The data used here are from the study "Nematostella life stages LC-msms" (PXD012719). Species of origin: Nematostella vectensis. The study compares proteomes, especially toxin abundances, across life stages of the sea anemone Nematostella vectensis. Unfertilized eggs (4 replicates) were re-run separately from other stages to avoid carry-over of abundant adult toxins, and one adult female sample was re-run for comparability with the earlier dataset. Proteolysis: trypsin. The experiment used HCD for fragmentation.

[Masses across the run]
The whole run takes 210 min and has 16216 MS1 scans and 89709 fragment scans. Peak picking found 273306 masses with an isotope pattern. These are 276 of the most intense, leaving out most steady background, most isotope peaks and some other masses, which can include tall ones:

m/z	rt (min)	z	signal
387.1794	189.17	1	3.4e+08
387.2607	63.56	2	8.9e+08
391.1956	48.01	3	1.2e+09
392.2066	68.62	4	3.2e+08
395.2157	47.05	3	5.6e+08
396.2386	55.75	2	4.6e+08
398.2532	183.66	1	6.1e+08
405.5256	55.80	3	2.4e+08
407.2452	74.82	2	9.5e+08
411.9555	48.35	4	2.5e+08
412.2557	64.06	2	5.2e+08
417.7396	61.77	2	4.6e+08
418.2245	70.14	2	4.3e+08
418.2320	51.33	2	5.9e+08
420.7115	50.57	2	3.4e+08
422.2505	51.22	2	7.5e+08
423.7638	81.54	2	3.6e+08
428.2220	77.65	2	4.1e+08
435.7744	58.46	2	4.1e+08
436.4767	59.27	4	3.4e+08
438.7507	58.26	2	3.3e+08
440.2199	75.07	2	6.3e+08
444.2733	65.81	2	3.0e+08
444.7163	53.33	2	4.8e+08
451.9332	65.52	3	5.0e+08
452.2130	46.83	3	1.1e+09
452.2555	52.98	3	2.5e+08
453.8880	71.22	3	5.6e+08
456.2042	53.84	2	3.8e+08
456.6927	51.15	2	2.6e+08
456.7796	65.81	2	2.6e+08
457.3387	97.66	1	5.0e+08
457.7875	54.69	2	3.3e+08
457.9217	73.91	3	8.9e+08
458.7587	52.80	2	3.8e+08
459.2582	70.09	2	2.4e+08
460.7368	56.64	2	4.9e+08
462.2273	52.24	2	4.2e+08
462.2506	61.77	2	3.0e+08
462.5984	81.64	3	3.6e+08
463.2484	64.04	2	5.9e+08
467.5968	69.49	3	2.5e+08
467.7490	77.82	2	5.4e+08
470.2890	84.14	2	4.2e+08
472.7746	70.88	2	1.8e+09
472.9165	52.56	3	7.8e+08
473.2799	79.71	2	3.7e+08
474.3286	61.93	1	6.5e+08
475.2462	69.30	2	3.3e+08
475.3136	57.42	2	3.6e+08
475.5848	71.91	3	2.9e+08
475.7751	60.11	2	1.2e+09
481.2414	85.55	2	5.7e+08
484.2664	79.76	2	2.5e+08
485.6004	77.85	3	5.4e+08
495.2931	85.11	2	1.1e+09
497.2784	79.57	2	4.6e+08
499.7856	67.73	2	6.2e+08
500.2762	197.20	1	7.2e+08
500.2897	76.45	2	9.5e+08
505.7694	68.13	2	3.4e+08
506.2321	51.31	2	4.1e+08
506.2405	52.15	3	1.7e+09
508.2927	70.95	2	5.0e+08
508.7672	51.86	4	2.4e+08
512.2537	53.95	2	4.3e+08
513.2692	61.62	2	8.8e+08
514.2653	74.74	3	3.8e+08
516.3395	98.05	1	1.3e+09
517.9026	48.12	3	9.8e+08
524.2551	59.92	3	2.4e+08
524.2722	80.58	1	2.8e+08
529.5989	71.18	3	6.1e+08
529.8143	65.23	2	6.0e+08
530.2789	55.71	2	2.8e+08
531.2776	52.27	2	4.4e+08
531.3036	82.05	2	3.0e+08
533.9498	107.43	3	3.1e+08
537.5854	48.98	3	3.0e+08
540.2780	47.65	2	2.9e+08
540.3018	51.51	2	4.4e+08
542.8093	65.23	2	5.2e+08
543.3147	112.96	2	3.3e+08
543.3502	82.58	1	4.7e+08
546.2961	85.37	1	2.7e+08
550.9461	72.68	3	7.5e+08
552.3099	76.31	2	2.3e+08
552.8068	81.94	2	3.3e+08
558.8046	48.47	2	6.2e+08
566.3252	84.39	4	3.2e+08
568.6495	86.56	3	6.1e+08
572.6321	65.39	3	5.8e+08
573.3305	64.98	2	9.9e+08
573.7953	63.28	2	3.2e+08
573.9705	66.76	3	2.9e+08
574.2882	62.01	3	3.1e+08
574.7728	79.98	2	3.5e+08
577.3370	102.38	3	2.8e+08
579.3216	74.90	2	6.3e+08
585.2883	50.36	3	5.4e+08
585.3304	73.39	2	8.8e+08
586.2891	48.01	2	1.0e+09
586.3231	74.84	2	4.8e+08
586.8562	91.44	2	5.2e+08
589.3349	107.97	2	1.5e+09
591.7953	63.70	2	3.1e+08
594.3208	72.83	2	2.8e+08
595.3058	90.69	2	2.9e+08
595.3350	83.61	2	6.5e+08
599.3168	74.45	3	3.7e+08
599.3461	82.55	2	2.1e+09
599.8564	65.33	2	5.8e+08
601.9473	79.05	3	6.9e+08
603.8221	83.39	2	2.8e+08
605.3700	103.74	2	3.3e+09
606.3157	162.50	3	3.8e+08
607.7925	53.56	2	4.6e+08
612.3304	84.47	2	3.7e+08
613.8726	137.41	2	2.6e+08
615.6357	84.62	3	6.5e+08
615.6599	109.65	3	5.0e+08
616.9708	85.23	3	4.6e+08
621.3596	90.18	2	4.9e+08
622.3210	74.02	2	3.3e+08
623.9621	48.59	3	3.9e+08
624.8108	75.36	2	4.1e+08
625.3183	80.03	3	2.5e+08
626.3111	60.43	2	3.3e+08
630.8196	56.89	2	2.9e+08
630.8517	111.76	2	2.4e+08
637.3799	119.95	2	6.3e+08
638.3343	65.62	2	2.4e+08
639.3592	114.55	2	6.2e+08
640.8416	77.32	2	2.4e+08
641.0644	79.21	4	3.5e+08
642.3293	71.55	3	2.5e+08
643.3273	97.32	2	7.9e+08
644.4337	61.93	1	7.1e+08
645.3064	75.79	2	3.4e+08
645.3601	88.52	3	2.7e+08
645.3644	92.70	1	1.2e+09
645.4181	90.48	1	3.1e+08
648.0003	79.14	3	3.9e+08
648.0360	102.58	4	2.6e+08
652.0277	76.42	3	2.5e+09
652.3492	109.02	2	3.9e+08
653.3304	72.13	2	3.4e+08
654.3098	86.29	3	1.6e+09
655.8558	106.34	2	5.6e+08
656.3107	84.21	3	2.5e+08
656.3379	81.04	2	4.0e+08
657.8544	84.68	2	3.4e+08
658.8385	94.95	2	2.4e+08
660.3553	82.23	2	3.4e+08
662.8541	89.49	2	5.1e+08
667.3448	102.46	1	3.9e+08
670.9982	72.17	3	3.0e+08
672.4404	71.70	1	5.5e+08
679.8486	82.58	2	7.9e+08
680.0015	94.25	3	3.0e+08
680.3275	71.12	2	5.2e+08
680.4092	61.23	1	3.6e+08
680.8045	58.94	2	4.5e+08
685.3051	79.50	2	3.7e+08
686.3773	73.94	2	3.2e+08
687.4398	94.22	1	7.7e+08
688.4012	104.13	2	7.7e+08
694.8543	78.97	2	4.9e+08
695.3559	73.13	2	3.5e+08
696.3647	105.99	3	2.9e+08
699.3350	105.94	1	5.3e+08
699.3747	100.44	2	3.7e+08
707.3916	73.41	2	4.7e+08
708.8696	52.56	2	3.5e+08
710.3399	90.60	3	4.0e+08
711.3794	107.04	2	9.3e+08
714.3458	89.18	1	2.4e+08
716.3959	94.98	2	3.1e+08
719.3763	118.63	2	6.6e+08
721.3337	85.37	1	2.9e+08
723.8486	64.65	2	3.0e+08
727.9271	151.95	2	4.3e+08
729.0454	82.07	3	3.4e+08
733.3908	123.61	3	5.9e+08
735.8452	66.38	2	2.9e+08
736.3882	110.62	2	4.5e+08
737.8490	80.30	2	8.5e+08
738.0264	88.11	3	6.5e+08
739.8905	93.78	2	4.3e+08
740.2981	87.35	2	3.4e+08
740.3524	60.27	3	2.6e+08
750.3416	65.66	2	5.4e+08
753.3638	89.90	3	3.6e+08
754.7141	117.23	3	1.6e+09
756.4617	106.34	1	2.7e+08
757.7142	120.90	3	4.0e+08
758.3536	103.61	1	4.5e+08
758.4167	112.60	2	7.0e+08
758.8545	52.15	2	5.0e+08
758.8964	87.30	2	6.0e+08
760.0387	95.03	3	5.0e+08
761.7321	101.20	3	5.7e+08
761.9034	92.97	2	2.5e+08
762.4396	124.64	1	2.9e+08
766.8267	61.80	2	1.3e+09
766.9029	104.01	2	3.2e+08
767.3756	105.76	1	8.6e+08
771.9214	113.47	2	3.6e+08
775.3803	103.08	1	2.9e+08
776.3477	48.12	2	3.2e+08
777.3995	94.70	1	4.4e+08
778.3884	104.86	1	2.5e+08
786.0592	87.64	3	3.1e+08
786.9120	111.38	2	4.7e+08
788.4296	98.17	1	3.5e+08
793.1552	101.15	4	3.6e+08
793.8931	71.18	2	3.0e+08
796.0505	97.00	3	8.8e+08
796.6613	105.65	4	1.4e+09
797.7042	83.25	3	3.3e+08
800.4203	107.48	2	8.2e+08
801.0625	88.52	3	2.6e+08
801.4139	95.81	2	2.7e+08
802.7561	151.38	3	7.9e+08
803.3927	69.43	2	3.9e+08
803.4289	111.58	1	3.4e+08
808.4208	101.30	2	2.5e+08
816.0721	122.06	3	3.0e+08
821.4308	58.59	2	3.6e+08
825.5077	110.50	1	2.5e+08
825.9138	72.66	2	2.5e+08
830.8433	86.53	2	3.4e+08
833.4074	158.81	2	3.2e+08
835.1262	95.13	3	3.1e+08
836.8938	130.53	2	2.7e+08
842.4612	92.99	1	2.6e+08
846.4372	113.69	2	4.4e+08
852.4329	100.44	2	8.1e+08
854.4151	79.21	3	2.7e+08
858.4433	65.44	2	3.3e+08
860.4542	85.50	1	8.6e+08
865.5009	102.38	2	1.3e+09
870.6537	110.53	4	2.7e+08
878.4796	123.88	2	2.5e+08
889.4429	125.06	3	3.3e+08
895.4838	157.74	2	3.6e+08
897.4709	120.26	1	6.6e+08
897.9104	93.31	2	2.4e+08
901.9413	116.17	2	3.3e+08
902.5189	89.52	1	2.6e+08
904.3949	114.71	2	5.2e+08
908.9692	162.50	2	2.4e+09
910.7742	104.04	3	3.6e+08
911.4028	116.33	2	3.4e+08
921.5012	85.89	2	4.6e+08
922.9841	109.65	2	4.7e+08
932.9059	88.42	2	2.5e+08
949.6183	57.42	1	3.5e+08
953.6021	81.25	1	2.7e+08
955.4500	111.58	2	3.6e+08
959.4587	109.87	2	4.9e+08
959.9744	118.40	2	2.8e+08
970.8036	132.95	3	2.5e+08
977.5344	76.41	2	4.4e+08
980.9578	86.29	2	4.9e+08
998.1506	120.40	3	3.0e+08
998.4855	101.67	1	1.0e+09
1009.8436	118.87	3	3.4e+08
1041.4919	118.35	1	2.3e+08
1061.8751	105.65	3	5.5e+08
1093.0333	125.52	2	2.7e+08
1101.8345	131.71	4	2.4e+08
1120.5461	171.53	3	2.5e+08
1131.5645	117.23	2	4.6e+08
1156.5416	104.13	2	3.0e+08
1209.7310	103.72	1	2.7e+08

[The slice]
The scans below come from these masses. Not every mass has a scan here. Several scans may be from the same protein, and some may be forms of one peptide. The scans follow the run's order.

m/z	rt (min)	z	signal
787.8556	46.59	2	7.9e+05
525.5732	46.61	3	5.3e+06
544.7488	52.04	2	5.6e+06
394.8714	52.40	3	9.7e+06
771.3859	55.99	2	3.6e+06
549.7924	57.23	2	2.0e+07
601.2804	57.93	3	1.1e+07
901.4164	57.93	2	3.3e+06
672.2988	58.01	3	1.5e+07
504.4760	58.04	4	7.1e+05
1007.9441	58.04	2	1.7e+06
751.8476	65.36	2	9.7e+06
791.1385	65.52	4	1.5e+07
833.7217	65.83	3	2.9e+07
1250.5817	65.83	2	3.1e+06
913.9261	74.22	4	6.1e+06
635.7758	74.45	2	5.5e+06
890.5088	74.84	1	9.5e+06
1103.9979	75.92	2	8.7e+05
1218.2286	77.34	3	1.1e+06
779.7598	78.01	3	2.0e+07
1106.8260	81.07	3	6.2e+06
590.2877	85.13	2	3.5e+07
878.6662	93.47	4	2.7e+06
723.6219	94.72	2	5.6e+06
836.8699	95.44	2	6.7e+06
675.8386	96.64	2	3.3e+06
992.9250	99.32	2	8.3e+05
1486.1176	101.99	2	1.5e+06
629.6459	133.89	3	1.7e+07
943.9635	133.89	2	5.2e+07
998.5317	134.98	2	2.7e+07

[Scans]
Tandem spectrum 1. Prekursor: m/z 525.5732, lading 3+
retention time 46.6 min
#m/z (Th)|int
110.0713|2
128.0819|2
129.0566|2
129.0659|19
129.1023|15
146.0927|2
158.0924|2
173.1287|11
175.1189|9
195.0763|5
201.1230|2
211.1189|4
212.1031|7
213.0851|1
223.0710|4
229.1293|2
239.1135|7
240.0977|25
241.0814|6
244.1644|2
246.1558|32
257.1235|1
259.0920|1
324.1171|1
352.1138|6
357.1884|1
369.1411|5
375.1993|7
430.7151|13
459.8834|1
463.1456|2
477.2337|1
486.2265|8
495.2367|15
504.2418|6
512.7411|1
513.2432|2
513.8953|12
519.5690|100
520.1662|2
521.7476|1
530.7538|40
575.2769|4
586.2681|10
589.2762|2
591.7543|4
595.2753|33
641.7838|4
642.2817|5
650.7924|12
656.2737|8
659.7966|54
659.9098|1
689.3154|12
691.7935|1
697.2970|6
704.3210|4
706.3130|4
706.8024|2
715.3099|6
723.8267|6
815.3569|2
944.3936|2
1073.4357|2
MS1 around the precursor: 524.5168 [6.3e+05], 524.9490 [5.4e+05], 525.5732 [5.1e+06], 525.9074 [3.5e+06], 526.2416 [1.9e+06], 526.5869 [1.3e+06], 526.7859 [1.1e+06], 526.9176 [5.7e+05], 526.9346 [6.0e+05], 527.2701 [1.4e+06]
Peak identities: 175.12 = y1, 246.16 = y2, 375.20 = y3, 504.24 = y4, 575.28 = y5, 704.32 = y6, 430.72 = y7^2+, 495.24 = y8^2+, 530.75 = y9^2+, 595.28 = y10^2+, 659.80 = y11^2+, 723.83 = y12^2+, 257.12 = b2, 158.09 = y1-17, 357.19 = y3-18, 486.23 = y4-18, 521.75 = y9-18^2+, 586.27 = y10-18^2+, 650.79 = y11-18^2+, 715.31 = y12-17^2+, 239.11 = b2-18, 240.10 = b2-17, 369.14 = b3-17, 591.75 = b10-18^2+, 656.27 = b11-18^2+, 691.79 = b12-18^2+, 229.13 = a2, 519.57 = prec-18^3+, 241.08 = internal EE-18, 259.09 = internal EE
ID: QQEEAEREAEEAR, 99%

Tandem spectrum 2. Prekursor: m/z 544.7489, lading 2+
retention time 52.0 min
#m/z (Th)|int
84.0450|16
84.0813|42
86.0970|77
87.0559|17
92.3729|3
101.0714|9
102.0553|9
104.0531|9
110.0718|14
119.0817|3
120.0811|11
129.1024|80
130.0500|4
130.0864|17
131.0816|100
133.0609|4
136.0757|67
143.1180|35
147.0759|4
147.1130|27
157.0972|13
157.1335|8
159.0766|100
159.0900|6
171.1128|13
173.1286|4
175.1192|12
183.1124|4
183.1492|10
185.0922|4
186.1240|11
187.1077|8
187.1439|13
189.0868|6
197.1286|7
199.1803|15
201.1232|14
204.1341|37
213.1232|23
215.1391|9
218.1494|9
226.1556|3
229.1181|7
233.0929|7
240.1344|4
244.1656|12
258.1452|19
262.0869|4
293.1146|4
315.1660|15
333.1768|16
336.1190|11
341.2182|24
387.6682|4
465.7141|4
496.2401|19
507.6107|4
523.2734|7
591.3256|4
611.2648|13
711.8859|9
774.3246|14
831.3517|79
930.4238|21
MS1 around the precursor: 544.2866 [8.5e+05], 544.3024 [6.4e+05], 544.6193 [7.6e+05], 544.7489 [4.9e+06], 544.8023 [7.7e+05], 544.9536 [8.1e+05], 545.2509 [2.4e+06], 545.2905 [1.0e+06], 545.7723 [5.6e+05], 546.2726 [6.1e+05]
Peak identities: 147.11 = y1, 204.13 = y2, 333.18 = y3, 496.24 = y4, 611.26 = y5, 774.32 = y6, 387.67 = y6^2+, 831.35 = y7, 930.42 = y8, 465.71 = y8^2+, 159.08 = b2, 258.15 = b3, 315.17 = b4, 129.10 = y1-18, 130.09 = y1-17, 186.12 = y2-18, 187.11 = y2-17, 240.13 = b3-18, 131.08 = a2, 143.12 = internal AV-28, 157.10 = internal VG, 171.11 = internal AV, 293.11 = internal YE, 336.12 = internal GYD, 84.05 = immonium E-18, 84.08 = immonium K-17, 102.06 = immonium E, 136.08 = immonium Y
ID: SAVGYDYEGK, 99%

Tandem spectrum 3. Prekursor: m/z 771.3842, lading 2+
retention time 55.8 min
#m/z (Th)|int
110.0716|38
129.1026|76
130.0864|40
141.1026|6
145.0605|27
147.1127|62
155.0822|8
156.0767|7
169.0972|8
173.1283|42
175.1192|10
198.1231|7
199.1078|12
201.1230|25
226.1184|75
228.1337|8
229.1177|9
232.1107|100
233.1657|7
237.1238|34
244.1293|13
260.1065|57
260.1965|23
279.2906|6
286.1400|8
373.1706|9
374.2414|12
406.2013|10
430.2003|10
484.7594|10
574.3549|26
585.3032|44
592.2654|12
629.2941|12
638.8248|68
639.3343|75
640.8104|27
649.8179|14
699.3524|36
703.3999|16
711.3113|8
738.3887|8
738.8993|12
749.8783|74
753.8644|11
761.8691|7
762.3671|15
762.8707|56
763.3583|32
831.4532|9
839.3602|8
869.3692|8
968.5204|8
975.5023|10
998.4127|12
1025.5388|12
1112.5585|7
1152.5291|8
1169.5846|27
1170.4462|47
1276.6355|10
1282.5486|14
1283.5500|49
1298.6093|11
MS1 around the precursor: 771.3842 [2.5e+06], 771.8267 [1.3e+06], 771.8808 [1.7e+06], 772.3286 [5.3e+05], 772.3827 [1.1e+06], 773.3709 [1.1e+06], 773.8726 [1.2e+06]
Peak identities: 147.11 = y1, 260.20 = y2, 374.24 = y3, 574.35 = y5, 703.40 = y6, 831.45 = y7, 968.52 = y8, 484.76 = y8^2+, 1025.54 = y9, 1112.56 = y10, 1169.58 = y11, 585.30 = y11^2+, 1298.61 = y12, 649.82 = y12^2+, 699.35 = y13^2+, 145.06 = b1, 244.13 = b2, 373.17 = b3, 430.20 = b4, 711.31 = b7, 839.36 = b8, 1282.55 = b12, 129.10 = y1-18, 130.09 = y1-17, 640.81 = y12-18^2+, 226.12 = b2-18, 762.37 = prec-18^2+, 762.87 = prec-17^2+, 173.13 = internal SL-28, 201.12 = internal SL, 228.13 = internal LN, 229.12 = internal VE, 286.14 = internal VEG, 110.07 = immonium H
ID: [Carbamyl]-TVEGSGHQESLNIK, 90%

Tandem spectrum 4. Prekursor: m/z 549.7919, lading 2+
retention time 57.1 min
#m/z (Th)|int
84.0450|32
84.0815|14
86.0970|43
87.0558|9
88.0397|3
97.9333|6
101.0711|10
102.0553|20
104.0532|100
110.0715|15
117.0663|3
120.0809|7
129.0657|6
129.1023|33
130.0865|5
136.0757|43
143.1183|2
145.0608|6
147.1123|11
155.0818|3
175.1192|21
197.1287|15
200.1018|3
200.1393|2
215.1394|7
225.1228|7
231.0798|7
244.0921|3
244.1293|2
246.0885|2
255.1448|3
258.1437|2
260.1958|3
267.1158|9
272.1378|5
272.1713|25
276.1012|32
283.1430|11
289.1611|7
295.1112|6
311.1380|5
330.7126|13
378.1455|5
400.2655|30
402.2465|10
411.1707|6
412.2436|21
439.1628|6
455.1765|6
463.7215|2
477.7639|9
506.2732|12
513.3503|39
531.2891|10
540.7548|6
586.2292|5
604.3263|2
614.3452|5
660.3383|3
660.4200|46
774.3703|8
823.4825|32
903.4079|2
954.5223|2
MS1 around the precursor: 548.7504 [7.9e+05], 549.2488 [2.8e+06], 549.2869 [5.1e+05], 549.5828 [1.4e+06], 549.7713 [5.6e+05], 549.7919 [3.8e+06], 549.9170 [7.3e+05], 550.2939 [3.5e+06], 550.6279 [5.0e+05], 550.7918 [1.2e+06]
Peak identities: 175.12 = y1, 272.17 = y2, 400.27 = y3, 513.35 = y4, 660.42 = y5, 330.71 = y5^2+, 823.48 = y6, 412.24 = y6^2+, 954.52 = y7, 477.76 = y7^2+, 506.27 = y8^2+, 145.06 = b2, 276.10 = b3, 439.16 = b4, 586.23 = b5, 255.14 = y2-17, 117.07 = a2, 411.17 = a4, 267.12 = internal MY-28, 283.14 = internal YF-28, 295.11 = internal MY, 311.14 = internal YF, 84.08 = immonium K-17, 86.10 = immonium L/I, 104.05 = immonium M, 120.08 = immonium F, 136.08 = immonium Y
ID: SGMYFIKPR, 99%

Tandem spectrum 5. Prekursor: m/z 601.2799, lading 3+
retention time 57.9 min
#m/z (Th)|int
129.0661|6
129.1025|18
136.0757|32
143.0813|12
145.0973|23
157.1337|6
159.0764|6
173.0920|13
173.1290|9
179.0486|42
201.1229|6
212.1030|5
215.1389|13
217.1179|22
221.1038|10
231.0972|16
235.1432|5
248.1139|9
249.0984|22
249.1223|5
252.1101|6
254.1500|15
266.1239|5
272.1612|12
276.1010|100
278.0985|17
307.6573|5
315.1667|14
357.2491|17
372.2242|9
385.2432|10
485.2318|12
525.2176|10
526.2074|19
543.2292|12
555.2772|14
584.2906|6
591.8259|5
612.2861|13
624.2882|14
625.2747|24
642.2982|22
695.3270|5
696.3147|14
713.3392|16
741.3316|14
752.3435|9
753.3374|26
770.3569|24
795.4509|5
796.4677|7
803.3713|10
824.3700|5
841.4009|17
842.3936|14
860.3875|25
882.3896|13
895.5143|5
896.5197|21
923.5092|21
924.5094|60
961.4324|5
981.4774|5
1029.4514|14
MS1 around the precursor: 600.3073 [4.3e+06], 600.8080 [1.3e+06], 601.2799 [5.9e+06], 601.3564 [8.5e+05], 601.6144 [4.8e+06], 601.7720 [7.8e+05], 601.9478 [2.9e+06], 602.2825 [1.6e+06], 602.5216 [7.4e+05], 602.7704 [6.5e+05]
Peak identities: 485.23 = y4, 803.37 = y7, 860.39 = y8, 961.43 = y9, 266.12 = b2, 543.23 = b4, 642.30 = b5, 713.34 = b6, 770.36 = b7, 841.40 = b8, 231.10 = y2-18, 248.11 = b2-18, 249.10 = b2-17, 525.22 = b4-18, 526.21 = b4-17, 624.29 = b5-18, 625.27 = b5-17, 695.33 = b6-18, 696.31 = b6-17, 752.34 = b7-18, 753.34 = b7-17, 824.37 = b8-17, 136.08 = immonium Y
ID: QHYNVAGATGGFNHVET, 99%

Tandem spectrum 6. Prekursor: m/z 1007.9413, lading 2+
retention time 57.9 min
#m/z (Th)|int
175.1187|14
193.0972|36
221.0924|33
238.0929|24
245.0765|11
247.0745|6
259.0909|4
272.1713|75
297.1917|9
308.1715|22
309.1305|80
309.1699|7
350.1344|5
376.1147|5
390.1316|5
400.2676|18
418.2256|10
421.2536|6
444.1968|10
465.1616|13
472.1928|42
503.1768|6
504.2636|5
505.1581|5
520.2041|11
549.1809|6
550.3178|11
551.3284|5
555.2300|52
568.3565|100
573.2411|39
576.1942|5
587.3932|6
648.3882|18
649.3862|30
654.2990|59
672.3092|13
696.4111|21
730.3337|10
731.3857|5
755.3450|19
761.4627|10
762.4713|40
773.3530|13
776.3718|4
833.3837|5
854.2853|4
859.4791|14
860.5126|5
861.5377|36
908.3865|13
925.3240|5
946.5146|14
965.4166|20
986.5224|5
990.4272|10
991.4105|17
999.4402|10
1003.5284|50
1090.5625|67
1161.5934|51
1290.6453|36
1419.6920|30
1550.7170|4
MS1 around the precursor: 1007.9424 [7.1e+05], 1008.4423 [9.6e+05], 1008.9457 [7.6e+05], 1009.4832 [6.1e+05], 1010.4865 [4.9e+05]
Peak identities: 175.12 = y1, 272.17 = y2, 400.27 = y3, 568.36 = y5, 696.41 = y6, 859.48 = y7, 946.51 = y8, 1003.53 = y9, 1090.56 = y10, 1161.59 = y11, 1290.65 = y12, 1419.69 = y13, 1550.72 = y14, 833.38 = y15^2+, 221.09 = b2, 350.13 = b3, 465.16 = b4, 854.29 = b7, 925.32 = b8, 551.33 = y5-17, 193.10 = a2, 999.44 = prec-17^2+, 245.08 = internal ED, 247.07 = internal DM, 259.09 = internal EE, 297.19 = internal PAK, 376.11 = internal EDM, 390.13 = internal MEE, 505.16 = internal EDME
ID: GYEDMEEASGSYQPAKPR, 99%

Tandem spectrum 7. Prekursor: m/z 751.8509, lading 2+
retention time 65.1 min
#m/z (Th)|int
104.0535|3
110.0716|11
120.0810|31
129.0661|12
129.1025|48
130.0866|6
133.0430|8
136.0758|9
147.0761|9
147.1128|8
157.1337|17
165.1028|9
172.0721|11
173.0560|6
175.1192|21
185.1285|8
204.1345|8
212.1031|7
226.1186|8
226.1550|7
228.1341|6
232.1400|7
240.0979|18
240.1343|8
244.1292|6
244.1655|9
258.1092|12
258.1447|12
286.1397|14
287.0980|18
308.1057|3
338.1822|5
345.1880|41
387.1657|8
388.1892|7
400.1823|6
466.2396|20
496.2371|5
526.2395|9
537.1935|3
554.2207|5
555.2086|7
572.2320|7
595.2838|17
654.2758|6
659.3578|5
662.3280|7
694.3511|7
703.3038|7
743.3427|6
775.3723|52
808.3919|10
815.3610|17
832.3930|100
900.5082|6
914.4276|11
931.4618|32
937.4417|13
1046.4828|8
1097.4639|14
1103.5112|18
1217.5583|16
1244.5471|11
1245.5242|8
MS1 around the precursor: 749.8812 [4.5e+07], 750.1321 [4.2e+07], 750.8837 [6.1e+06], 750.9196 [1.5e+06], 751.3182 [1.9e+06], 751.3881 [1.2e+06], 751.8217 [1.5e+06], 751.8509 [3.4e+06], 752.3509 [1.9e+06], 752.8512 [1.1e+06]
Peak identities: 147.11 = y1, 204.13 = y2, 496.24 = y4, 815.36 = y7, 914.43 = y8, 129.10 = y1-18, 130.09 = y1-17, 104.05 = immonium M, 120.08 = immonium F, 136.08 = immonium Y
ID: MDKNVVGFDYEGK via the M+1 peak, 60%; or MDKN[Deamidated]VVGFDYEGK, 15%

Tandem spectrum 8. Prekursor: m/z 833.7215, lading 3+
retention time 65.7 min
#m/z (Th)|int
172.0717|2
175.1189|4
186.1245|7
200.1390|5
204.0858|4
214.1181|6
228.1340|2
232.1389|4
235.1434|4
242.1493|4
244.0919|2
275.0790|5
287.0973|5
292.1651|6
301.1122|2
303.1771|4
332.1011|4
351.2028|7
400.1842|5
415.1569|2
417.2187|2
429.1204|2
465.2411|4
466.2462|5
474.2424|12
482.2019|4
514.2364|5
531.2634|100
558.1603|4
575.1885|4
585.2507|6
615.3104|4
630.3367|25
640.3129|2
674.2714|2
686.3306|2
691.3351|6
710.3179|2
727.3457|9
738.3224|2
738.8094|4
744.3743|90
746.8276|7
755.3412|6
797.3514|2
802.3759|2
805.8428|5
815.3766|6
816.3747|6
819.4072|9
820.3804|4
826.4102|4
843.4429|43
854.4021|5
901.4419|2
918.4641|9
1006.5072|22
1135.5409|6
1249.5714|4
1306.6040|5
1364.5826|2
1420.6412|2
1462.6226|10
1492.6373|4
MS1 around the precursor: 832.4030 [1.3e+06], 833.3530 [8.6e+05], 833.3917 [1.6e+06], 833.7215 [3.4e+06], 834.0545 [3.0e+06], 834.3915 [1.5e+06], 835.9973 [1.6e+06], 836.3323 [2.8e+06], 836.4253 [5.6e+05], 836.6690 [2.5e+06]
Peak identities: 175.12 = y1, 232.14 = y2, 303.18 = y3, 417.22 = y4, 474.24 = y5, 531.26 = y6, 630.34 = y7, 744.37 = y8, 843.44 = y9, 1006.51 = y10, 1135.54 = y11, 1306.60 = y13, 1420.64 = y14, 292.17 = b2, 691.34 = b6, 819.41 = b7, 918.46 = b8, 1249.57 = b11, 1492.64 = b13, 746.83 = b13^2+, 514.24 = y6-17, 727.35 = y8-17, 826.41 = y9-17, 802.38 = b7-17, 901.44 = b8-17, 738.32 = b13-17^2+, 172.07 = internal GN, 186.12 = internal VN-28, 200.14 = internal NL-28, 214.12 = internal VN, 228.13 = internal NL, 242.15 = internal LQ, 244.09 = internal NE, 275.08 = internal C[Carbamidomethyl]N, 287.10 = internal DGN, 301.11 = internal GNE, 332.10 = internal C[Carbamidomethyl]NG, 400.18 = internal DGNL, 415.16 = internal NGNE
ID: YKDGNLQVC[Carbamidomethyl]NGNEYVNVGGNAGR via the M+1 peak, 99%

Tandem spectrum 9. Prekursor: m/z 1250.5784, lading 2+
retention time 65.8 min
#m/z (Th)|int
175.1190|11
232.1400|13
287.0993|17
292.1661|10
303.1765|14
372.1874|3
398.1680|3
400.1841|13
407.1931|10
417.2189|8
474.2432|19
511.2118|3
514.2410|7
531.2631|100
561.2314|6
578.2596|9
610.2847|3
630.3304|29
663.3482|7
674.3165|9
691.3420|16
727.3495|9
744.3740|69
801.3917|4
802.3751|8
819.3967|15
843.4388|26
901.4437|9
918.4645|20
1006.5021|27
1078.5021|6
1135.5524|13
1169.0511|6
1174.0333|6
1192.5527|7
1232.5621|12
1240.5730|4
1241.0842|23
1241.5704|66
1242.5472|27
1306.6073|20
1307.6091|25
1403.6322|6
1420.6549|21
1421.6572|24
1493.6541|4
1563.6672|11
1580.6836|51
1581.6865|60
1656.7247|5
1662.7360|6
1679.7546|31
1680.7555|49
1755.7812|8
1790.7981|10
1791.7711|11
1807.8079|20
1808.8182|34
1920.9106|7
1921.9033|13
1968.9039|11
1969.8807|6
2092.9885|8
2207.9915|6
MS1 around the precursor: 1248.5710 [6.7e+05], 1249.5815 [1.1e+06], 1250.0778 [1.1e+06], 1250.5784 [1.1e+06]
Peak identities: 175.12 = y1, 232.14 = y2, 303.18 = y3, 417.22 = y4, 474.24 = y5, 531.26 = y6, 630.33 = y7, 744.37 = y8, 843.44 = y9, 1006.50 = y10, 1135.55 = y11, 1306.61 = y13, 1420.65 = y14, 1580.68 = y15, 1679.75 = y16, 1807.81 = y17, 1920.91 = y18, 292.17 = b2, 407.19 = b3, 578.26 = b5, 691.34 = b6, 819.40 = b7, 918.46 = b8, 1078.50 = b9, 1192.55 = b10, 514.24 = y6-17, 727.35 = y8-17, 1232.56 = y12-17, 1403.63 = y14-17, 1563.67 = y15-17, 1662.74 = y16-17, 1790.80 = y17-17, 561.23 = b5-17, 674.32 = b6-17, 801.39 = b7-18, 802.38 = b7-17, 901.44 = b8-17, 663.35 = a6, 1240.57 = prec-18^2+, 287.10 = internal DGN, 400.18 = internal DGNL, 1241.08 = prec-18^2+ 13C, 1307.61 = y13 13C, 1421.66 = y14 13C, 1581.69 = y15 13C, 1680.76 = y16 13C, 1808.82 = y17 13C, 1921.90 = y18 13C
ID: YKDGNLQVC[Carbamidomethyl]NGNEYVNVGGNAGR via the M+2 peak, 95%

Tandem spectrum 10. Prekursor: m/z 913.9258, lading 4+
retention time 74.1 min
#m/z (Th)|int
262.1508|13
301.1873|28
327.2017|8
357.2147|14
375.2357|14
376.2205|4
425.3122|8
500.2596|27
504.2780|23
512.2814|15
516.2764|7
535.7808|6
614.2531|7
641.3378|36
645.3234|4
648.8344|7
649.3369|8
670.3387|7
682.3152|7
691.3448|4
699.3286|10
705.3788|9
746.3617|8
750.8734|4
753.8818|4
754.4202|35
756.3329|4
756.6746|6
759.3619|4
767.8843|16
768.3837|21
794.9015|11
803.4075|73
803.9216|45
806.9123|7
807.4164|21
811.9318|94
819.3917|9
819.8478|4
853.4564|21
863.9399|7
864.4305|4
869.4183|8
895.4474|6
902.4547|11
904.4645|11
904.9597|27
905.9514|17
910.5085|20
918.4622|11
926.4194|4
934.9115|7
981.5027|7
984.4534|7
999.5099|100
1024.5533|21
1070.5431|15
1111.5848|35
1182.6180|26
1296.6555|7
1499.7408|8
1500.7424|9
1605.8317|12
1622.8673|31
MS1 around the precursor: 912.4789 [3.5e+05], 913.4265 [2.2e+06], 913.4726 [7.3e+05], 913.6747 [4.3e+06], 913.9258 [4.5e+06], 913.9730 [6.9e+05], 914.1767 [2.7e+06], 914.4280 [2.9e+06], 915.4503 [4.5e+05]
Peak identities: 301.19 = y3, 516.28 = y5, 645.32 = y6, 746.36 = y7, 902.45 = y9, 999.51 = y10, 500.26 = y10^2+, 1070.54 = y11, 535.78 = y11^2+, 691.34 = b6, 819.39 = b7, 918.46 = b8, 682.32 = b12^2+, 934.91 = b16^2+, 984.45 = b17^2+, 981.50 = y10-18, 819.85 = b14-17^2+, 926.42 = b16-17^2+
ID: YKDGNLQVC[Carbamidomethyl]NGNEYVNVGGNAGQEAPVGTETNPGK via the M+2 peak, 80%; or YKDGNLQVC[Carbamidomethyl]NGNEYVNVGGN[Deamidated]AGQEAPVGTETNPGK via the M+1 peak, 5%

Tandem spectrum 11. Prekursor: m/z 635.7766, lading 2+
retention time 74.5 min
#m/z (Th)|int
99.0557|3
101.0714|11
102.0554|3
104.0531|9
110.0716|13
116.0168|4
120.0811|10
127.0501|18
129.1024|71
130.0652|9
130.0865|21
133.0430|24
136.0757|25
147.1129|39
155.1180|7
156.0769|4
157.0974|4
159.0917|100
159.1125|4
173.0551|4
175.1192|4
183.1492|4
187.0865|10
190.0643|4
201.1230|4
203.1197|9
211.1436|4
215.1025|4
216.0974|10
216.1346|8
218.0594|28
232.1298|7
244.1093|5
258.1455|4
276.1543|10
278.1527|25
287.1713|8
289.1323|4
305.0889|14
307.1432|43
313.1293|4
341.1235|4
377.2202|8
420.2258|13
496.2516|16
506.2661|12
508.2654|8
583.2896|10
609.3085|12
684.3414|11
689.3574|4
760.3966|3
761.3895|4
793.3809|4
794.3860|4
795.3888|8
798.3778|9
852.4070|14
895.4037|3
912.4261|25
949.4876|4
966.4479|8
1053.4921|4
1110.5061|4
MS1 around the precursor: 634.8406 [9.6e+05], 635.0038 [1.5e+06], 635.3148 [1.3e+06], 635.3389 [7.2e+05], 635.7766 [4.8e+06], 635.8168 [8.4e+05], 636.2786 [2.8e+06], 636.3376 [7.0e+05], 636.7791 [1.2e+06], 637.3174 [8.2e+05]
Peak identities: 147.11 = y1, 278.15 = y2, 377.22 = y3, 508.27 = y4, 609.31 = y5, 795.39 = y6, 852.41 = y7, 966.45 = y8, 1053.49 = y9, 1110.51 = y10, 218.06 = b2, 305.09 = b3, 129.10 = y1-18, 130.09 = y1-17, 133.04 = a1, 190.06 = a2, 244.11 = internal GW, 104.05 = immonium M, 159.09 = immonium W
ID: C[Carbamidomethyl]GSNGWTMVMK, 90%

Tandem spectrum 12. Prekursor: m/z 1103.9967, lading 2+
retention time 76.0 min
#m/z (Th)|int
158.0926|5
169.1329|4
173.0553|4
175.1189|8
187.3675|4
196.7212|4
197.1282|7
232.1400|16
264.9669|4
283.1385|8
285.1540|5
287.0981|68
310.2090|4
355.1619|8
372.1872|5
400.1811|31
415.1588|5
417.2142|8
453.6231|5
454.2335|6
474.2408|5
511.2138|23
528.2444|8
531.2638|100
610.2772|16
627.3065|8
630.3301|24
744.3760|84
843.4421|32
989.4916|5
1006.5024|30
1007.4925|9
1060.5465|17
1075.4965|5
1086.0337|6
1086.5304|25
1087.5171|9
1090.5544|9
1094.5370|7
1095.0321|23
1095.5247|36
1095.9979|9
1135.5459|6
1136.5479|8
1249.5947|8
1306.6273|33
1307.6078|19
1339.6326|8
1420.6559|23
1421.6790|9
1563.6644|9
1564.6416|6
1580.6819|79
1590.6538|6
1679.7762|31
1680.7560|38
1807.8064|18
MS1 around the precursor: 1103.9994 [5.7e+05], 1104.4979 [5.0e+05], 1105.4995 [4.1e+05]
Peak identities: 175.12 = y1, 232.14 = y2, 417.21 = y4, 474.24 = y5, 531.26 = y6, 630.33 = y7, 744.38 = y8, 843.44 = y9, 1006.50 = y10, 1135.55 = y11, 1249.59 = y12, 1306.63 = y13, 1420.66 = y14, 1580.68 = y15, 1807.81 = y17, 173.06 = b2, 287.10 = b3, 400.18 = b4, 528.24 = b5, 627.31 = b6, 158.09 = y1-17, 989.49 = y10-17, 1563.66 = y15-17, 511.21 = b5-17, 610.28 = b6-17, 372.19 = a4, 285.15 = internal GNL, 415.16 = internal NGNE, 1136.55 = y11 13C
ID: DGNLQVC[Carbamidomethyl]NGNEYVNVGGNAGR, 99%

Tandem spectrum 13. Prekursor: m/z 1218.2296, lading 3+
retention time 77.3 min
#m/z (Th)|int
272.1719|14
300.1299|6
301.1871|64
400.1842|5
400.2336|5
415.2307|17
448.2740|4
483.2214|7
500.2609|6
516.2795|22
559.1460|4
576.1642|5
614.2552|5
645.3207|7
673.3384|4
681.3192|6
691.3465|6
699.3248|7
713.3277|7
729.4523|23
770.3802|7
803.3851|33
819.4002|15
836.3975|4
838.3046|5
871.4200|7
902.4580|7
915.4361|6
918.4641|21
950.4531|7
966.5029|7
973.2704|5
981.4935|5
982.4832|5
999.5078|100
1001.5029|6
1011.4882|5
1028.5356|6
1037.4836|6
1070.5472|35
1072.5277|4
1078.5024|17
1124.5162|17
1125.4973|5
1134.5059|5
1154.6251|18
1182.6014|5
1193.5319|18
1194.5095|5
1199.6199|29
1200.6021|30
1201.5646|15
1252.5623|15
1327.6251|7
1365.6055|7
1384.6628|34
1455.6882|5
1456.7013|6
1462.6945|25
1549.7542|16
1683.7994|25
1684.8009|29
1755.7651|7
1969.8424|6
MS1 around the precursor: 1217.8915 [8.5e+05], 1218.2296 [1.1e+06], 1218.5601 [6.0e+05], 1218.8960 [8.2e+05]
Peak identities: 301.19 = y3, 415.23 = y4, 516.28 = y5, 645.32 = y6, 803.39 = y8, 902.46 = y9, 999.51 = y10, 500.26 = y10^2+, 1070.55 = y11, 1327.63 = y13, 1384.66 = y14, 1455.69 = y15, 1683.80 = y18, 1201.56 = y24^2+, 691.35 = b6, 819.40 = b7, 918.46 = b8, 1078.50 = b9, 1193.53 = b10, 1755.77 = b15, 1134.51 = b21^2+, 981.49 = y10-18, 982.48 = y10-17, 673.34 = b6-18, 1125.50 = b21-18^2+, 300.13 = internal GGNA, 400.18 = internal DGNL, 1456.70 = y15 13C, 1684.80 = y18 13C
ID: YKDGNLQVC[Carbamidomethyl]N[Deamidated]GNEYVNVGGNAGQEAPVGTETNPGK via the M+1 peak, 90%

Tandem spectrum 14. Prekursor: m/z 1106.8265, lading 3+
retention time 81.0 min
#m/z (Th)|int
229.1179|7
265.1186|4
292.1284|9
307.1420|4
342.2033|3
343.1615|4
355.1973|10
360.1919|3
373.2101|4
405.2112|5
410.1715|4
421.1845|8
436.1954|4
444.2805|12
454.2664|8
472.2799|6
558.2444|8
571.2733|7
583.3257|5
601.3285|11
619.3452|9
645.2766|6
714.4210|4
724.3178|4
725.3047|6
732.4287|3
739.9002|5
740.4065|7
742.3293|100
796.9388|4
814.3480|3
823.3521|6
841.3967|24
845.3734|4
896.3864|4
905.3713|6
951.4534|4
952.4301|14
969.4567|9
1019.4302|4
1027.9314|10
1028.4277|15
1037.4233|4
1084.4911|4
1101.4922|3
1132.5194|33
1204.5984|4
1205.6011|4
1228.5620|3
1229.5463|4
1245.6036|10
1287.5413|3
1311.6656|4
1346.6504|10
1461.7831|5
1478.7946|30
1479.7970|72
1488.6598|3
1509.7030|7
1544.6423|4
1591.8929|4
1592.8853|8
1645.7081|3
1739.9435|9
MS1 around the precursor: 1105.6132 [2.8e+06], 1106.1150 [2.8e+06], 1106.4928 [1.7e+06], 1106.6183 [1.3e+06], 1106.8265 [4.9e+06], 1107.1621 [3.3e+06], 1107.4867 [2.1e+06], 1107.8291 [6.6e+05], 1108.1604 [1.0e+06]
Peak identities: 307.14 = y2, 421.18 = y3, 558.24 = y4, 645.28 = y5, 742.33 = y6, 841.40 = y7, 969.46 = y8, 1132.52 = y9, 1245.60 = y10, 1346.65 = y11, 1509.70 = y12, 1084.49 = y17^2+, 229.12 = b2, 342.20 = b3, 905.37 = b14^2+, 1037.42 = b16^2+, 724.32 = y6-18, 725.30 = y6-17, 951.45 = y8-18, 952.43 = y8-17, 845.37 = b7-18, 1028.43 = b16-18^2+, 265.12 = internal TY, 292.13 = internal QY, 405.21 = internal IYQ, 436.20 = internal PSHN
ID: LDLDDQYC[Carbamidomethyl]QHQETYYTIYQVPSHNC[Carbamidomethyl]K, 99%

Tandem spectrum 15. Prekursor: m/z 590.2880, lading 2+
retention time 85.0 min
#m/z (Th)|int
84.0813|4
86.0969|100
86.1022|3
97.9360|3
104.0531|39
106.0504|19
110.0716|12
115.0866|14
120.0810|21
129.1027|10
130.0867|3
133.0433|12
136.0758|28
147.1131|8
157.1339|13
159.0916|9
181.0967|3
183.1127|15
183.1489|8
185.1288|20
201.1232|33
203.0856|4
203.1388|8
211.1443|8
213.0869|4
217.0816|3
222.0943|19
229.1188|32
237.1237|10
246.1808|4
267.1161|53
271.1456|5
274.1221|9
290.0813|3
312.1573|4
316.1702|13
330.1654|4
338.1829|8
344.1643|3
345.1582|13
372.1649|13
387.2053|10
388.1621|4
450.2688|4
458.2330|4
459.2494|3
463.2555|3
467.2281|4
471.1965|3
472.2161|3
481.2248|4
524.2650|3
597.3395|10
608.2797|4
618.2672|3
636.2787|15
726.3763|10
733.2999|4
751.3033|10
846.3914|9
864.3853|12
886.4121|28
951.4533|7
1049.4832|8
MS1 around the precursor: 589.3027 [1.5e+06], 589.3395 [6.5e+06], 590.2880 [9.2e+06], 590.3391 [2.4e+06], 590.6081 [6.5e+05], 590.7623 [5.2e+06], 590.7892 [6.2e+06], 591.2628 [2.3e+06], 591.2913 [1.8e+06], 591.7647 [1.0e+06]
Peak identities: 106.05 = y1, 463.26 = y4, 951.45 = y8, 229.12 = b2, 330.17 = b3, 864.39 = b7, 481.22 = b8^2+, 467.23 = y8-18^2+, 312.16 = b3-18, 846.39 = b7-18, 472.22 = b8-18^2+, 201.12 = a2, 372.16 = internal SHF, 388.16 = internal YSH, 86.10 = immonium L/I, 110.07 = immonium H, 120.08 = immonium F, 136.08 = immonium Y
ID: LDTYSHFPLS, 98%

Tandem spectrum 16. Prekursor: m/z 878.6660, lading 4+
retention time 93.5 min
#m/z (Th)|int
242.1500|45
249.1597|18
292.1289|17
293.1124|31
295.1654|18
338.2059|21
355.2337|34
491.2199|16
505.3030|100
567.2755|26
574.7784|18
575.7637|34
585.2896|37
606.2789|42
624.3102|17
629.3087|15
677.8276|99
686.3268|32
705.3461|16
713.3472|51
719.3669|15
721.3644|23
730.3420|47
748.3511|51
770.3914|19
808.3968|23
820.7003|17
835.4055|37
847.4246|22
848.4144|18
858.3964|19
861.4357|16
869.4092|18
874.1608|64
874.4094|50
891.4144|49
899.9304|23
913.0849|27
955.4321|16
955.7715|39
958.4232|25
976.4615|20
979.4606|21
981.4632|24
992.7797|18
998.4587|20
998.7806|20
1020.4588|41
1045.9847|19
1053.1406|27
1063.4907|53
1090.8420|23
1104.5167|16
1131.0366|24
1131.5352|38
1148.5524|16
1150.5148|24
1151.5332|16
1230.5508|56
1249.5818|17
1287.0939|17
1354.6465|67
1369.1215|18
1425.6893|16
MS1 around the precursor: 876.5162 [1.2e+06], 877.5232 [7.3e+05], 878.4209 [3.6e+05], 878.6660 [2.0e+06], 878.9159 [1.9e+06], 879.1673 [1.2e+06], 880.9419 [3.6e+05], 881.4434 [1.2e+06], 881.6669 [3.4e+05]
Peak identities: 491.22 = y4, 705.35 = y6, 891.41 = y8, 1020.46 = y9, 1148.55 = y10, 574.78 = y10^2+, 624.31 = y11^2+, 958.42 = y17^2+, 1063.49 = y19^2+, 1230.55 = y22^2+, 820.70 = y22^3+, 1287.09 = y23^2+, 858.40 = y23^3+, 955.43 = y26^3+, 998.46 = y27^3+, 242.15 = b2, 355.23 = b3, 1131.54 = y10-17, 338.21 = b3-17, 874.16 = prec-17^4+, 292.13 = internal GAY, 874.41 = prec-17^4+ 13C, 955.77 = y26^3+ 13C
ID: QLLYEGAYIGNYPLHDGDDEVKEGETISNDR via the M+1 peak, 90%

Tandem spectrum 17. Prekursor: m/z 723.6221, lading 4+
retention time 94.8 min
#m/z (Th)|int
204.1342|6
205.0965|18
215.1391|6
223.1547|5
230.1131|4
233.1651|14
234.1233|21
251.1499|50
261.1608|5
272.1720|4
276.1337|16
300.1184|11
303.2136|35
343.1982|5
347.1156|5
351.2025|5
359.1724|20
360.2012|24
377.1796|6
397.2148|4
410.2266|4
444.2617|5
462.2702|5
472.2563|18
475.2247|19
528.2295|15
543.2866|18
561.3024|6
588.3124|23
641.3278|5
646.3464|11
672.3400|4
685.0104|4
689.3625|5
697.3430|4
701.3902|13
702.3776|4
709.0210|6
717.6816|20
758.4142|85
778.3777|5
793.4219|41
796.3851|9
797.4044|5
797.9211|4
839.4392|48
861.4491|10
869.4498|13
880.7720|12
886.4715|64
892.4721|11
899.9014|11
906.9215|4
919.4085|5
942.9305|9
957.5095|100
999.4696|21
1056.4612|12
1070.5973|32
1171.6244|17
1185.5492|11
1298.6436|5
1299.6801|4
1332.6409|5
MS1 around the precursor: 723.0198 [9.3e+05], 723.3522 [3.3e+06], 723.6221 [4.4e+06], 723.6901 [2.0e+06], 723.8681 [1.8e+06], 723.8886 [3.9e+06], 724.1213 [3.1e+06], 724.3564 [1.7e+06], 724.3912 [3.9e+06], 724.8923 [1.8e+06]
Peak identities: 303.21 = y2, 646.35 = y5, 793.42 = y6, 397.21 = y6^2+, 892.47 = y7, 1298.64 = y10, 797.40 = y13^2+, 861.45 = y14^2+, 880.77 = y22^3+, 251.15 = b2, 778.38 = b7, 869.45 = b15-18^2+, 223.15 = a2, 300.12 = internal PSD, 377.18 = internal VYN, 528.23 = internal PSDLD
ID: IHPSDLDIYDKPVVYNEVFLDDKR via the M+1 peak, 90%

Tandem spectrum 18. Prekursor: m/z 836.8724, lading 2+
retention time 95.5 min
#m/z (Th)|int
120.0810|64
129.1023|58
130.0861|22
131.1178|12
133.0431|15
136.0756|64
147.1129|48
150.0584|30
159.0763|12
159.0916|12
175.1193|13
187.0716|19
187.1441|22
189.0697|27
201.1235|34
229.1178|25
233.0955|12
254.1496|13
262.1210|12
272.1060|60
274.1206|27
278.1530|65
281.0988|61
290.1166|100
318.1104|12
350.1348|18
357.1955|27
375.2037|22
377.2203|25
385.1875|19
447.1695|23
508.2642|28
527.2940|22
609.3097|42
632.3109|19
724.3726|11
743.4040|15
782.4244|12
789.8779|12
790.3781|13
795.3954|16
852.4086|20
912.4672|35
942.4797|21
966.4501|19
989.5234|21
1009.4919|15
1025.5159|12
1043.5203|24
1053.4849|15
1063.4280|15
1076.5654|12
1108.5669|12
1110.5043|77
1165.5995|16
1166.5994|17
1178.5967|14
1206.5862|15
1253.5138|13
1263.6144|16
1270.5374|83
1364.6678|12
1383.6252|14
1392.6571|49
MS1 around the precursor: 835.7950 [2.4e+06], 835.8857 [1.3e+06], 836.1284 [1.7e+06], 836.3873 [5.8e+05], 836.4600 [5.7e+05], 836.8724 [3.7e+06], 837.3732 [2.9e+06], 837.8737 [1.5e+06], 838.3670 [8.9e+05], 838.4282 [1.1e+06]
Relative to scan 11, this peptide measures about 402.19 Da heavier. Shared peaks include scan 11's y3, y4, y5, y6, y7, y8, y9 and y10.
Peak identities: 147.11 = y1, 278.15 = y2, 377.22 = y3, 508.26 = y4, 609.31 = y5, 795.40 = y6, 852.41 = y7, 966.45 = y8, 1053.48 = y9, 1110.50 = y10, 1270.54 = y11, 1383.63 = y12, 189.07 = b2, 290.12 = b3, 129.10 = y1-18, 130.09 = y1-17, 1253.51 = y11-17, 272.11 = b3-18, 385.19 = b4-18, 262.12 = a3, 159.08 = internal GT, 233.10 = internal TM, 274.12 = internal LC[Carbamidomethyl], 133.04 = immonium C(cam), 159.09 = immonium W
ID: MGTLC[Carbamidomethyl]GSNGWTMVMK, 99%

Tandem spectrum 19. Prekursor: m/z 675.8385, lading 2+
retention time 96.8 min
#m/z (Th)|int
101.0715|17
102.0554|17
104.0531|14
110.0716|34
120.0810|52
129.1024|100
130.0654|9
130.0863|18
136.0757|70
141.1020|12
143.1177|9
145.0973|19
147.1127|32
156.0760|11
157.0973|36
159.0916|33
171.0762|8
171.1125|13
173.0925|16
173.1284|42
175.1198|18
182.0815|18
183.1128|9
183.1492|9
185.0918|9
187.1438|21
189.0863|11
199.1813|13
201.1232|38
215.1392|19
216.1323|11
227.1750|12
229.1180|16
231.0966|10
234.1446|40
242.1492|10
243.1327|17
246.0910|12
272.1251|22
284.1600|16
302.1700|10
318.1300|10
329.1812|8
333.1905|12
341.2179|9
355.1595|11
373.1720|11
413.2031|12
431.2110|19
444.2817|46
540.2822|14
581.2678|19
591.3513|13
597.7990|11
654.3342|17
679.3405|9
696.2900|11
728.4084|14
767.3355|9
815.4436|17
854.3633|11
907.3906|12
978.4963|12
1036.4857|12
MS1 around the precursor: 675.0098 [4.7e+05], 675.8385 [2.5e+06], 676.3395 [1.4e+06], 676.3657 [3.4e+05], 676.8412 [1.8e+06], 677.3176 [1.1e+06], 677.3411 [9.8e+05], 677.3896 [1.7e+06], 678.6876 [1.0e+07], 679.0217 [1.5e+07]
Peak identities: 147.11 = y1, 234.14 = y2, 444.28 = y4, 591.35 = y5, 728.41 = y6, 815.44 = y7, 978.50 = y8, 540.28 = y9^2+, 597.80 = y10^2+, 157.10 = b1, 272.13 = b2, 373.17 = b3, 907.39 = b7, 130.09 = y1-17, 216.13 = y2-18, 355.16 = b3-18, 129.10 = a1, 173.13 = internal LS-28, 183.11 = internal LS-18, 201.12 = internal LS, 110.07 = immonium H, 120.08 = immonium F, 136.08 = immonium Y
ID: [Carbamyl]-LDTYSHFPLSK, 90%

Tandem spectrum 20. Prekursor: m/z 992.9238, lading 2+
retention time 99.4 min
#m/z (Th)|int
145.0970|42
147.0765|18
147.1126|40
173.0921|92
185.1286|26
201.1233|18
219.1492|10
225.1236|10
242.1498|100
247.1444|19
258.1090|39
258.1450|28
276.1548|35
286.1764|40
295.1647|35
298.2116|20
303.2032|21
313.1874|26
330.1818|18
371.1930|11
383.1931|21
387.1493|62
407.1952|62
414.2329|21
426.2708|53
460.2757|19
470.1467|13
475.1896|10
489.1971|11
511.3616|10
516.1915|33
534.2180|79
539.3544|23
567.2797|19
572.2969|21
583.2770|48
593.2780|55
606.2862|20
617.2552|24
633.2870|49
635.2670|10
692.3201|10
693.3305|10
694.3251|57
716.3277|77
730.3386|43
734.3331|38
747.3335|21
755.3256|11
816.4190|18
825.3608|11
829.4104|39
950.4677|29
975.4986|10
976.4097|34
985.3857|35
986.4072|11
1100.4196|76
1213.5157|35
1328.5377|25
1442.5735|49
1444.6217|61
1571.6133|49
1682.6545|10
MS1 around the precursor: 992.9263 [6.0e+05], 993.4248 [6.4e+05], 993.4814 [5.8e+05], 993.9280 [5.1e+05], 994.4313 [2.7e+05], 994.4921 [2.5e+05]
Peak identities: 147.11 = y1, 276.15 = y2, 407.20 = y3, 593.28 = y4, 694.33 = y5, 825.36 = y6, 985.39 = y7, 1100.42 = y8, 1213.52 = y9, 1328.54 = y10, 1442.57 = y11, 1571.61 = y12, 173.09 = b2, 286.18 = b3, 414.23 = b4, 258.15 = y2-18, 1682.65 = y13-17, 755.33 = b7-17, 145.10 = a2, 313.19 = internal ALQ, 371.19 = internal LQE
ID: TALQENDIDC[Carbamidomethyl]MTWMEK, 99%

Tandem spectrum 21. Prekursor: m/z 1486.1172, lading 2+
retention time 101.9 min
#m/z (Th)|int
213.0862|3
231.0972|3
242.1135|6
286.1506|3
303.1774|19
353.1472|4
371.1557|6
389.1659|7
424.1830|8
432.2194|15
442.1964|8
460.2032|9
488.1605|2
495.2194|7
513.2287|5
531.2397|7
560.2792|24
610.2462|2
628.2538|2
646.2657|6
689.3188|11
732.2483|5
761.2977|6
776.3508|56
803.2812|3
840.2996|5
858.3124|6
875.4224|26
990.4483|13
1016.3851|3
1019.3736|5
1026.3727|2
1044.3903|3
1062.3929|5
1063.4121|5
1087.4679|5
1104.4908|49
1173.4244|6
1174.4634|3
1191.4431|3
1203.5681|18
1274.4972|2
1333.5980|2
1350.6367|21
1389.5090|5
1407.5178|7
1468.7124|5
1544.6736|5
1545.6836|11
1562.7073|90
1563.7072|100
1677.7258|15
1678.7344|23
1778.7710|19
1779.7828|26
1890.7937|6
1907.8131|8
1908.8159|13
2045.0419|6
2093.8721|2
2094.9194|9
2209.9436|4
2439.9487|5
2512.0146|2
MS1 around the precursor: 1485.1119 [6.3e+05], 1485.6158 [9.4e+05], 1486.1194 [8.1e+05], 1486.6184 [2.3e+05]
Peak identities: 303.18 = y2, 432.22 = y3, 560.28 = y4, 689.32 = y5, 776.35 = y6, 875.42 = y7, 990.45 = y8, 1104.49 = y9, 1203.57 = y10, 1350.64 = y11, 1562.71 = y13, 1677.73 = y14, 1778.77 = y15, 1907.81 = y16, 389.17 = b4, 460.20 = b5, 531.24 = b6, 646.27 = b7, 761.30 = b8, 1062.39 = b10, 1191.44 = b11, 1407.52 = b13, 286.15 = y2-17, 1087.47 = y9-17, 1333.60 = y11-17, 1545.68 = y13-17, 1890.79 = y16-17, 242.11 = b3-18, 371.16 = b4-18, 442.20 = b5-18, 513.23 = b6-18, 628.25 = b7-18, 858.31 = b9-18, 1044.39 = b10-18, 1173.42 = b11-18, 1389.51 = b13-18, 213.09 = internal DP, 231.10 = internal TE, 1563.71 = y13 13C, 1678.73 = y14 13C, 1779.78 = y15 13C, 1908.82 = y16 13C
ID: ASTEAADDDWETDPDFVNDVSEQEQR via the M+2 peak, 99%

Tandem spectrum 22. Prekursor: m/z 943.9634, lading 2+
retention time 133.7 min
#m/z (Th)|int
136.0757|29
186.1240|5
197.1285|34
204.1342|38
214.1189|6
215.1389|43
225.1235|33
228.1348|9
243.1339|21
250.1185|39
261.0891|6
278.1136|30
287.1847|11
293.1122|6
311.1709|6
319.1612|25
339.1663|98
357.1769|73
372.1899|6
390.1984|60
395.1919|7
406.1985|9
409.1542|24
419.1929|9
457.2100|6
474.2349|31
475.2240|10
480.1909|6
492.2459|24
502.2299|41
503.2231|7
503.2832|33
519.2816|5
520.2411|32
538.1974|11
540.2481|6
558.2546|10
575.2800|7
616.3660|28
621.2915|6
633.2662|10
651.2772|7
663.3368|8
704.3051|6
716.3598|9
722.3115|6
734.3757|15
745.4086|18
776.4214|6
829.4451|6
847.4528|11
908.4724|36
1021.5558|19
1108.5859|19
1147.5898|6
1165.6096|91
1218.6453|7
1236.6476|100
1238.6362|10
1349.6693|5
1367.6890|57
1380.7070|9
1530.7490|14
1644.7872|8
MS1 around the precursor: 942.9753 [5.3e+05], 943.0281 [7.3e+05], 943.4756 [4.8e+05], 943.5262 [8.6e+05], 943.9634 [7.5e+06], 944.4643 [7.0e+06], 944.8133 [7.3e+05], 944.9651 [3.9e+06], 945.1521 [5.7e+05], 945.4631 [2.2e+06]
Peak identities: 204.13 = y2, 319.16 = y3, 390.20 = y4, 503.28 = y5, 616.37 = y6, 745.41 = y7, 908.47 = y8, 1021.56 = y9, 1108.59 = y10, 1165.61 = y11, 1236.65 = y12, 1367.69 = y13, 1530.75 = y14, 1644.79 = y15, 243.13 = b2, 357.18 = b3, 520.24 = b4, 651.28 = b5, 722.31 = b6, 186.12 = y2-18, 372.19 = y4-18, 1147.59 = y11-18, 1218.65 = y12-18, 1349.67 = y13-18, 225.12 = b2-18, 339.17 = b3-18, 502.23 = b4-18, 633.27 = b5-18, 704.31 = b6-18, 215.14 = a2, 492.25 = a4, 228.13 = internal IN, 250.12 = internal NY-28, 278.11 = internal NY, 293.11 = internal YE, 406.20 = internal LYE, 409.15 = internal NYM, 480.19 = internal NYMA, 519.28 = internal LYEL, 136.08 = immonium Y
ID: EINYMAGSLYELIADGK, 99%

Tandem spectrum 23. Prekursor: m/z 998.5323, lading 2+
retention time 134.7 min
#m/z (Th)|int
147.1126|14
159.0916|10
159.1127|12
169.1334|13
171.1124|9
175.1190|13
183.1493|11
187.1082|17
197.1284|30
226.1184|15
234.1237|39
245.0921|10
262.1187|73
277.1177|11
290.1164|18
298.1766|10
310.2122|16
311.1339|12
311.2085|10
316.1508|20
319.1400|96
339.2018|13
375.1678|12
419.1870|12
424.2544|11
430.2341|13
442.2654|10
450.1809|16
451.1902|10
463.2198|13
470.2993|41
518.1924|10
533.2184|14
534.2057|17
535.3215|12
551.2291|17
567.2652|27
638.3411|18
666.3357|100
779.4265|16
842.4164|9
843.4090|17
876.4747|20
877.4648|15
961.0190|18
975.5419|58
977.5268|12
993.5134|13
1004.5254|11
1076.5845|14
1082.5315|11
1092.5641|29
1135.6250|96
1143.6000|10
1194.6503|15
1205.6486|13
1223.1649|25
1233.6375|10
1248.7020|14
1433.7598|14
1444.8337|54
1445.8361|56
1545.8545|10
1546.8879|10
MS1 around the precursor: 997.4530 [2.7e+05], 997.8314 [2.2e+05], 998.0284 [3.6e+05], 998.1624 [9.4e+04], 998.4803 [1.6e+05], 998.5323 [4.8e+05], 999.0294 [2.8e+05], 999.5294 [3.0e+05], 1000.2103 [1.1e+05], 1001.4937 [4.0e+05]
Peak identities: 147.11 = y1, 535.32 = y4, 1092.56 = y9, 1205.65 = y10, 1433.76 = y12, 187.11 = b2, 316.15 = b3, 463.22 = b4, 1004.53 = b9, 159.11 = a2
ID: SVEFVDLITNDQVFQIK via the M+1 peak, 90%

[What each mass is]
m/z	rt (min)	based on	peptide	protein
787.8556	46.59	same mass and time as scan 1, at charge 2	QQEEAEREAEEAR	SH3 domain-containing protein (A7RF47)
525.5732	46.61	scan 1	QQEEAEREAEEAR	SH3 domain-containing protein (A7RF47)
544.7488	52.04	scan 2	SAVGYDYEGK	SH3 domain-containing protein (A7RF47)
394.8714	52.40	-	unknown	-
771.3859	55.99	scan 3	[Carbamyl]-TVEGSGHQESLNIK	SH3 domain-containing protein (A7RF47)
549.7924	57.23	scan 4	SGMYFIKPR	Fibrinogen C-terminal domain-containing protein (A7T1U4)
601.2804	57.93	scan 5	QHYNVAGATGGFNHVET	Fibrinogen C-terminal domain-containing protein (A7T1U4)
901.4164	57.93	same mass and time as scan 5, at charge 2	QHYNVAGATGGFNHVET	Fibrinogen C-terminal domain-containing protein (A7T1U4)
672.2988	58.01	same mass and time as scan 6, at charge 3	GYEDMEEASGSYQPAKPR	SH3 domain-containing protein (A7RF47)
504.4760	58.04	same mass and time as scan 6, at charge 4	GYEDMEEASGSYQPAKPR	SH3 domain-containing protein (A7RF47)
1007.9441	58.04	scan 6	GYEDMEEASGSYQPAKPR	SH3 domain-containing protein (A7RF47)
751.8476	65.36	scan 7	MDKNVVGFDYEGK via the M+1 peak (uncertain)	SH3 domain-containing protein (A7RF47), if the peptide is right
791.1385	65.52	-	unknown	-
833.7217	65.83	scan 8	YKDGNLQVC[Carbamidomethyl]NGNEYVNVGGNAGR via the M+1 peak	a variant or close relative of Fibrinogen C-terminal domain-containing protein (A7T1U4)
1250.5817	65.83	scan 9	YKDGNLQVC[Carbamidomethyl]NGNEYVNVGGNAGR via the M+2 peak	a variant or close relative of Fibrinogen C-terminal domain-containing protein (A7T1U4)
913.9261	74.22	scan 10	YKDGNLQVC[Carbamidomethyl]NGNEYVNVGGNAGQEAPVGTETNPGK via the M+2 peak (uncertain)	Fibrinogen C-terminal domain-containing protein (A7T1U4)
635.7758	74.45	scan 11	C[Carbamidomethyl]GSNGWTMVMK	Fibrinogen C-terminal domain-containing protein (A7T1U4)
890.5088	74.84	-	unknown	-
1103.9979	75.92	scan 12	DGNLQVC[Carbamidomethyl]NGNEYVNVGGNAGR	a variant or close relative of Fibrinogen C-terminal domain-containing protein (A7T1U4)
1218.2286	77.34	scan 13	YKDGNLQVC[Carbamidomethyl]N[Deamidated]GNEYVNVGGNAGQEAPVGTETNPGK via the M+1 peak	Fibrinogen C-terminal domain-containing protein (A7T1U4)
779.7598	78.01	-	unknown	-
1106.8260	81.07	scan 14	LDLDDQYC[Carbamidomethyl]QHQETYYTIYQVPSHNC[Carbamidomethyl]K	Fibrinogen C-terminal domain-containing protein (A7T1U4)
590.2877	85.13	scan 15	LDTYSHFPLS	Fibrinogen C-terminal domain-containing protein (A7T1U4)
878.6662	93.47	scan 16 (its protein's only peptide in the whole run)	QLLYEGAYIGNYPLHDGDDEVKEGETISNDR via the M+1 peak	Anoctamin (A7RKU8) (rests on one peptide)
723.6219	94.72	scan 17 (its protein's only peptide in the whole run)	IHPSDLDIYDKPVVYNEVFLDDKR via the M+1 peak	MICOS complex subunit (A7SCI9) (rests on one peptide)
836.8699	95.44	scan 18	MGTLC[Carbamidomethyl]GSNGWTMVMK	Fibrinogen C-terminal domain-containing protein (A7T1U4)
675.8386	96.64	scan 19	[Carbamyl]-LDTYSHFPLSK	Fibrinogen C-terminal domain-containing protein (A7T1U4)
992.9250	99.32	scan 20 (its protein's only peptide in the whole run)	TALQENDIDC[Carbamidomethyl]MTWMEK	Anoctamin (A7RKU8) (rests on one peptide)
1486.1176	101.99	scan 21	ASTEAADDDWETDPDFVNDVSEQEQR via the M+2 peak	SH3 domain-containing protein (A7RF47)
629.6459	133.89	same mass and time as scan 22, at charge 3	EINYMAGSLYELIADGK	Fibrinogen C-terminal domain-containing protein (A7T1U4)
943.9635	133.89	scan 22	EINYMAGSLYELIADGK	Fibrinogen C-terminal domain-containing protein (A7T1U4)
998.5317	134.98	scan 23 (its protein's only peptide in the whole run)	SVEFVDLITNDQVFQIK via the M+1 peak	MICOS complex subunit (A7SCI9) (rests on one peptide)

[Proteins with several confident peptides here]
- Scans 1, 2, 3, 6 and 21: 5 peptides of SH3 domain-containing protein (NEMVEDRAFT_v1g79346, A7RF47). These scans cover residues 10-35, 40-53, 206-215, 320-337 and 395-407 of its 534 residues. Scan 7 may belong here too.
- Scans 4, 5, 8, 9, 10, 11, 12, 13, 14, 15, 18, 19 and 22: 11 peptides of Fibrinogen C-terminal domain-containing protein (NEMVEDRAFT_v1g248548, A7T1U4) or of its close relatives.
- Scans 16 and 20: 2 peptides of Anoctamin (NEMVEDRAFT_v1g30994, A7RKU8). These scans cover residues 23-38 and 120-150 of its 751 residues.
- Scans 17 and 23: 2 peptides of MICOS complex subunit (NEMVEDRAFT_v1g210155, A7SCI9). These scans cover residues 36-59 and 98-114 of its 336 residues.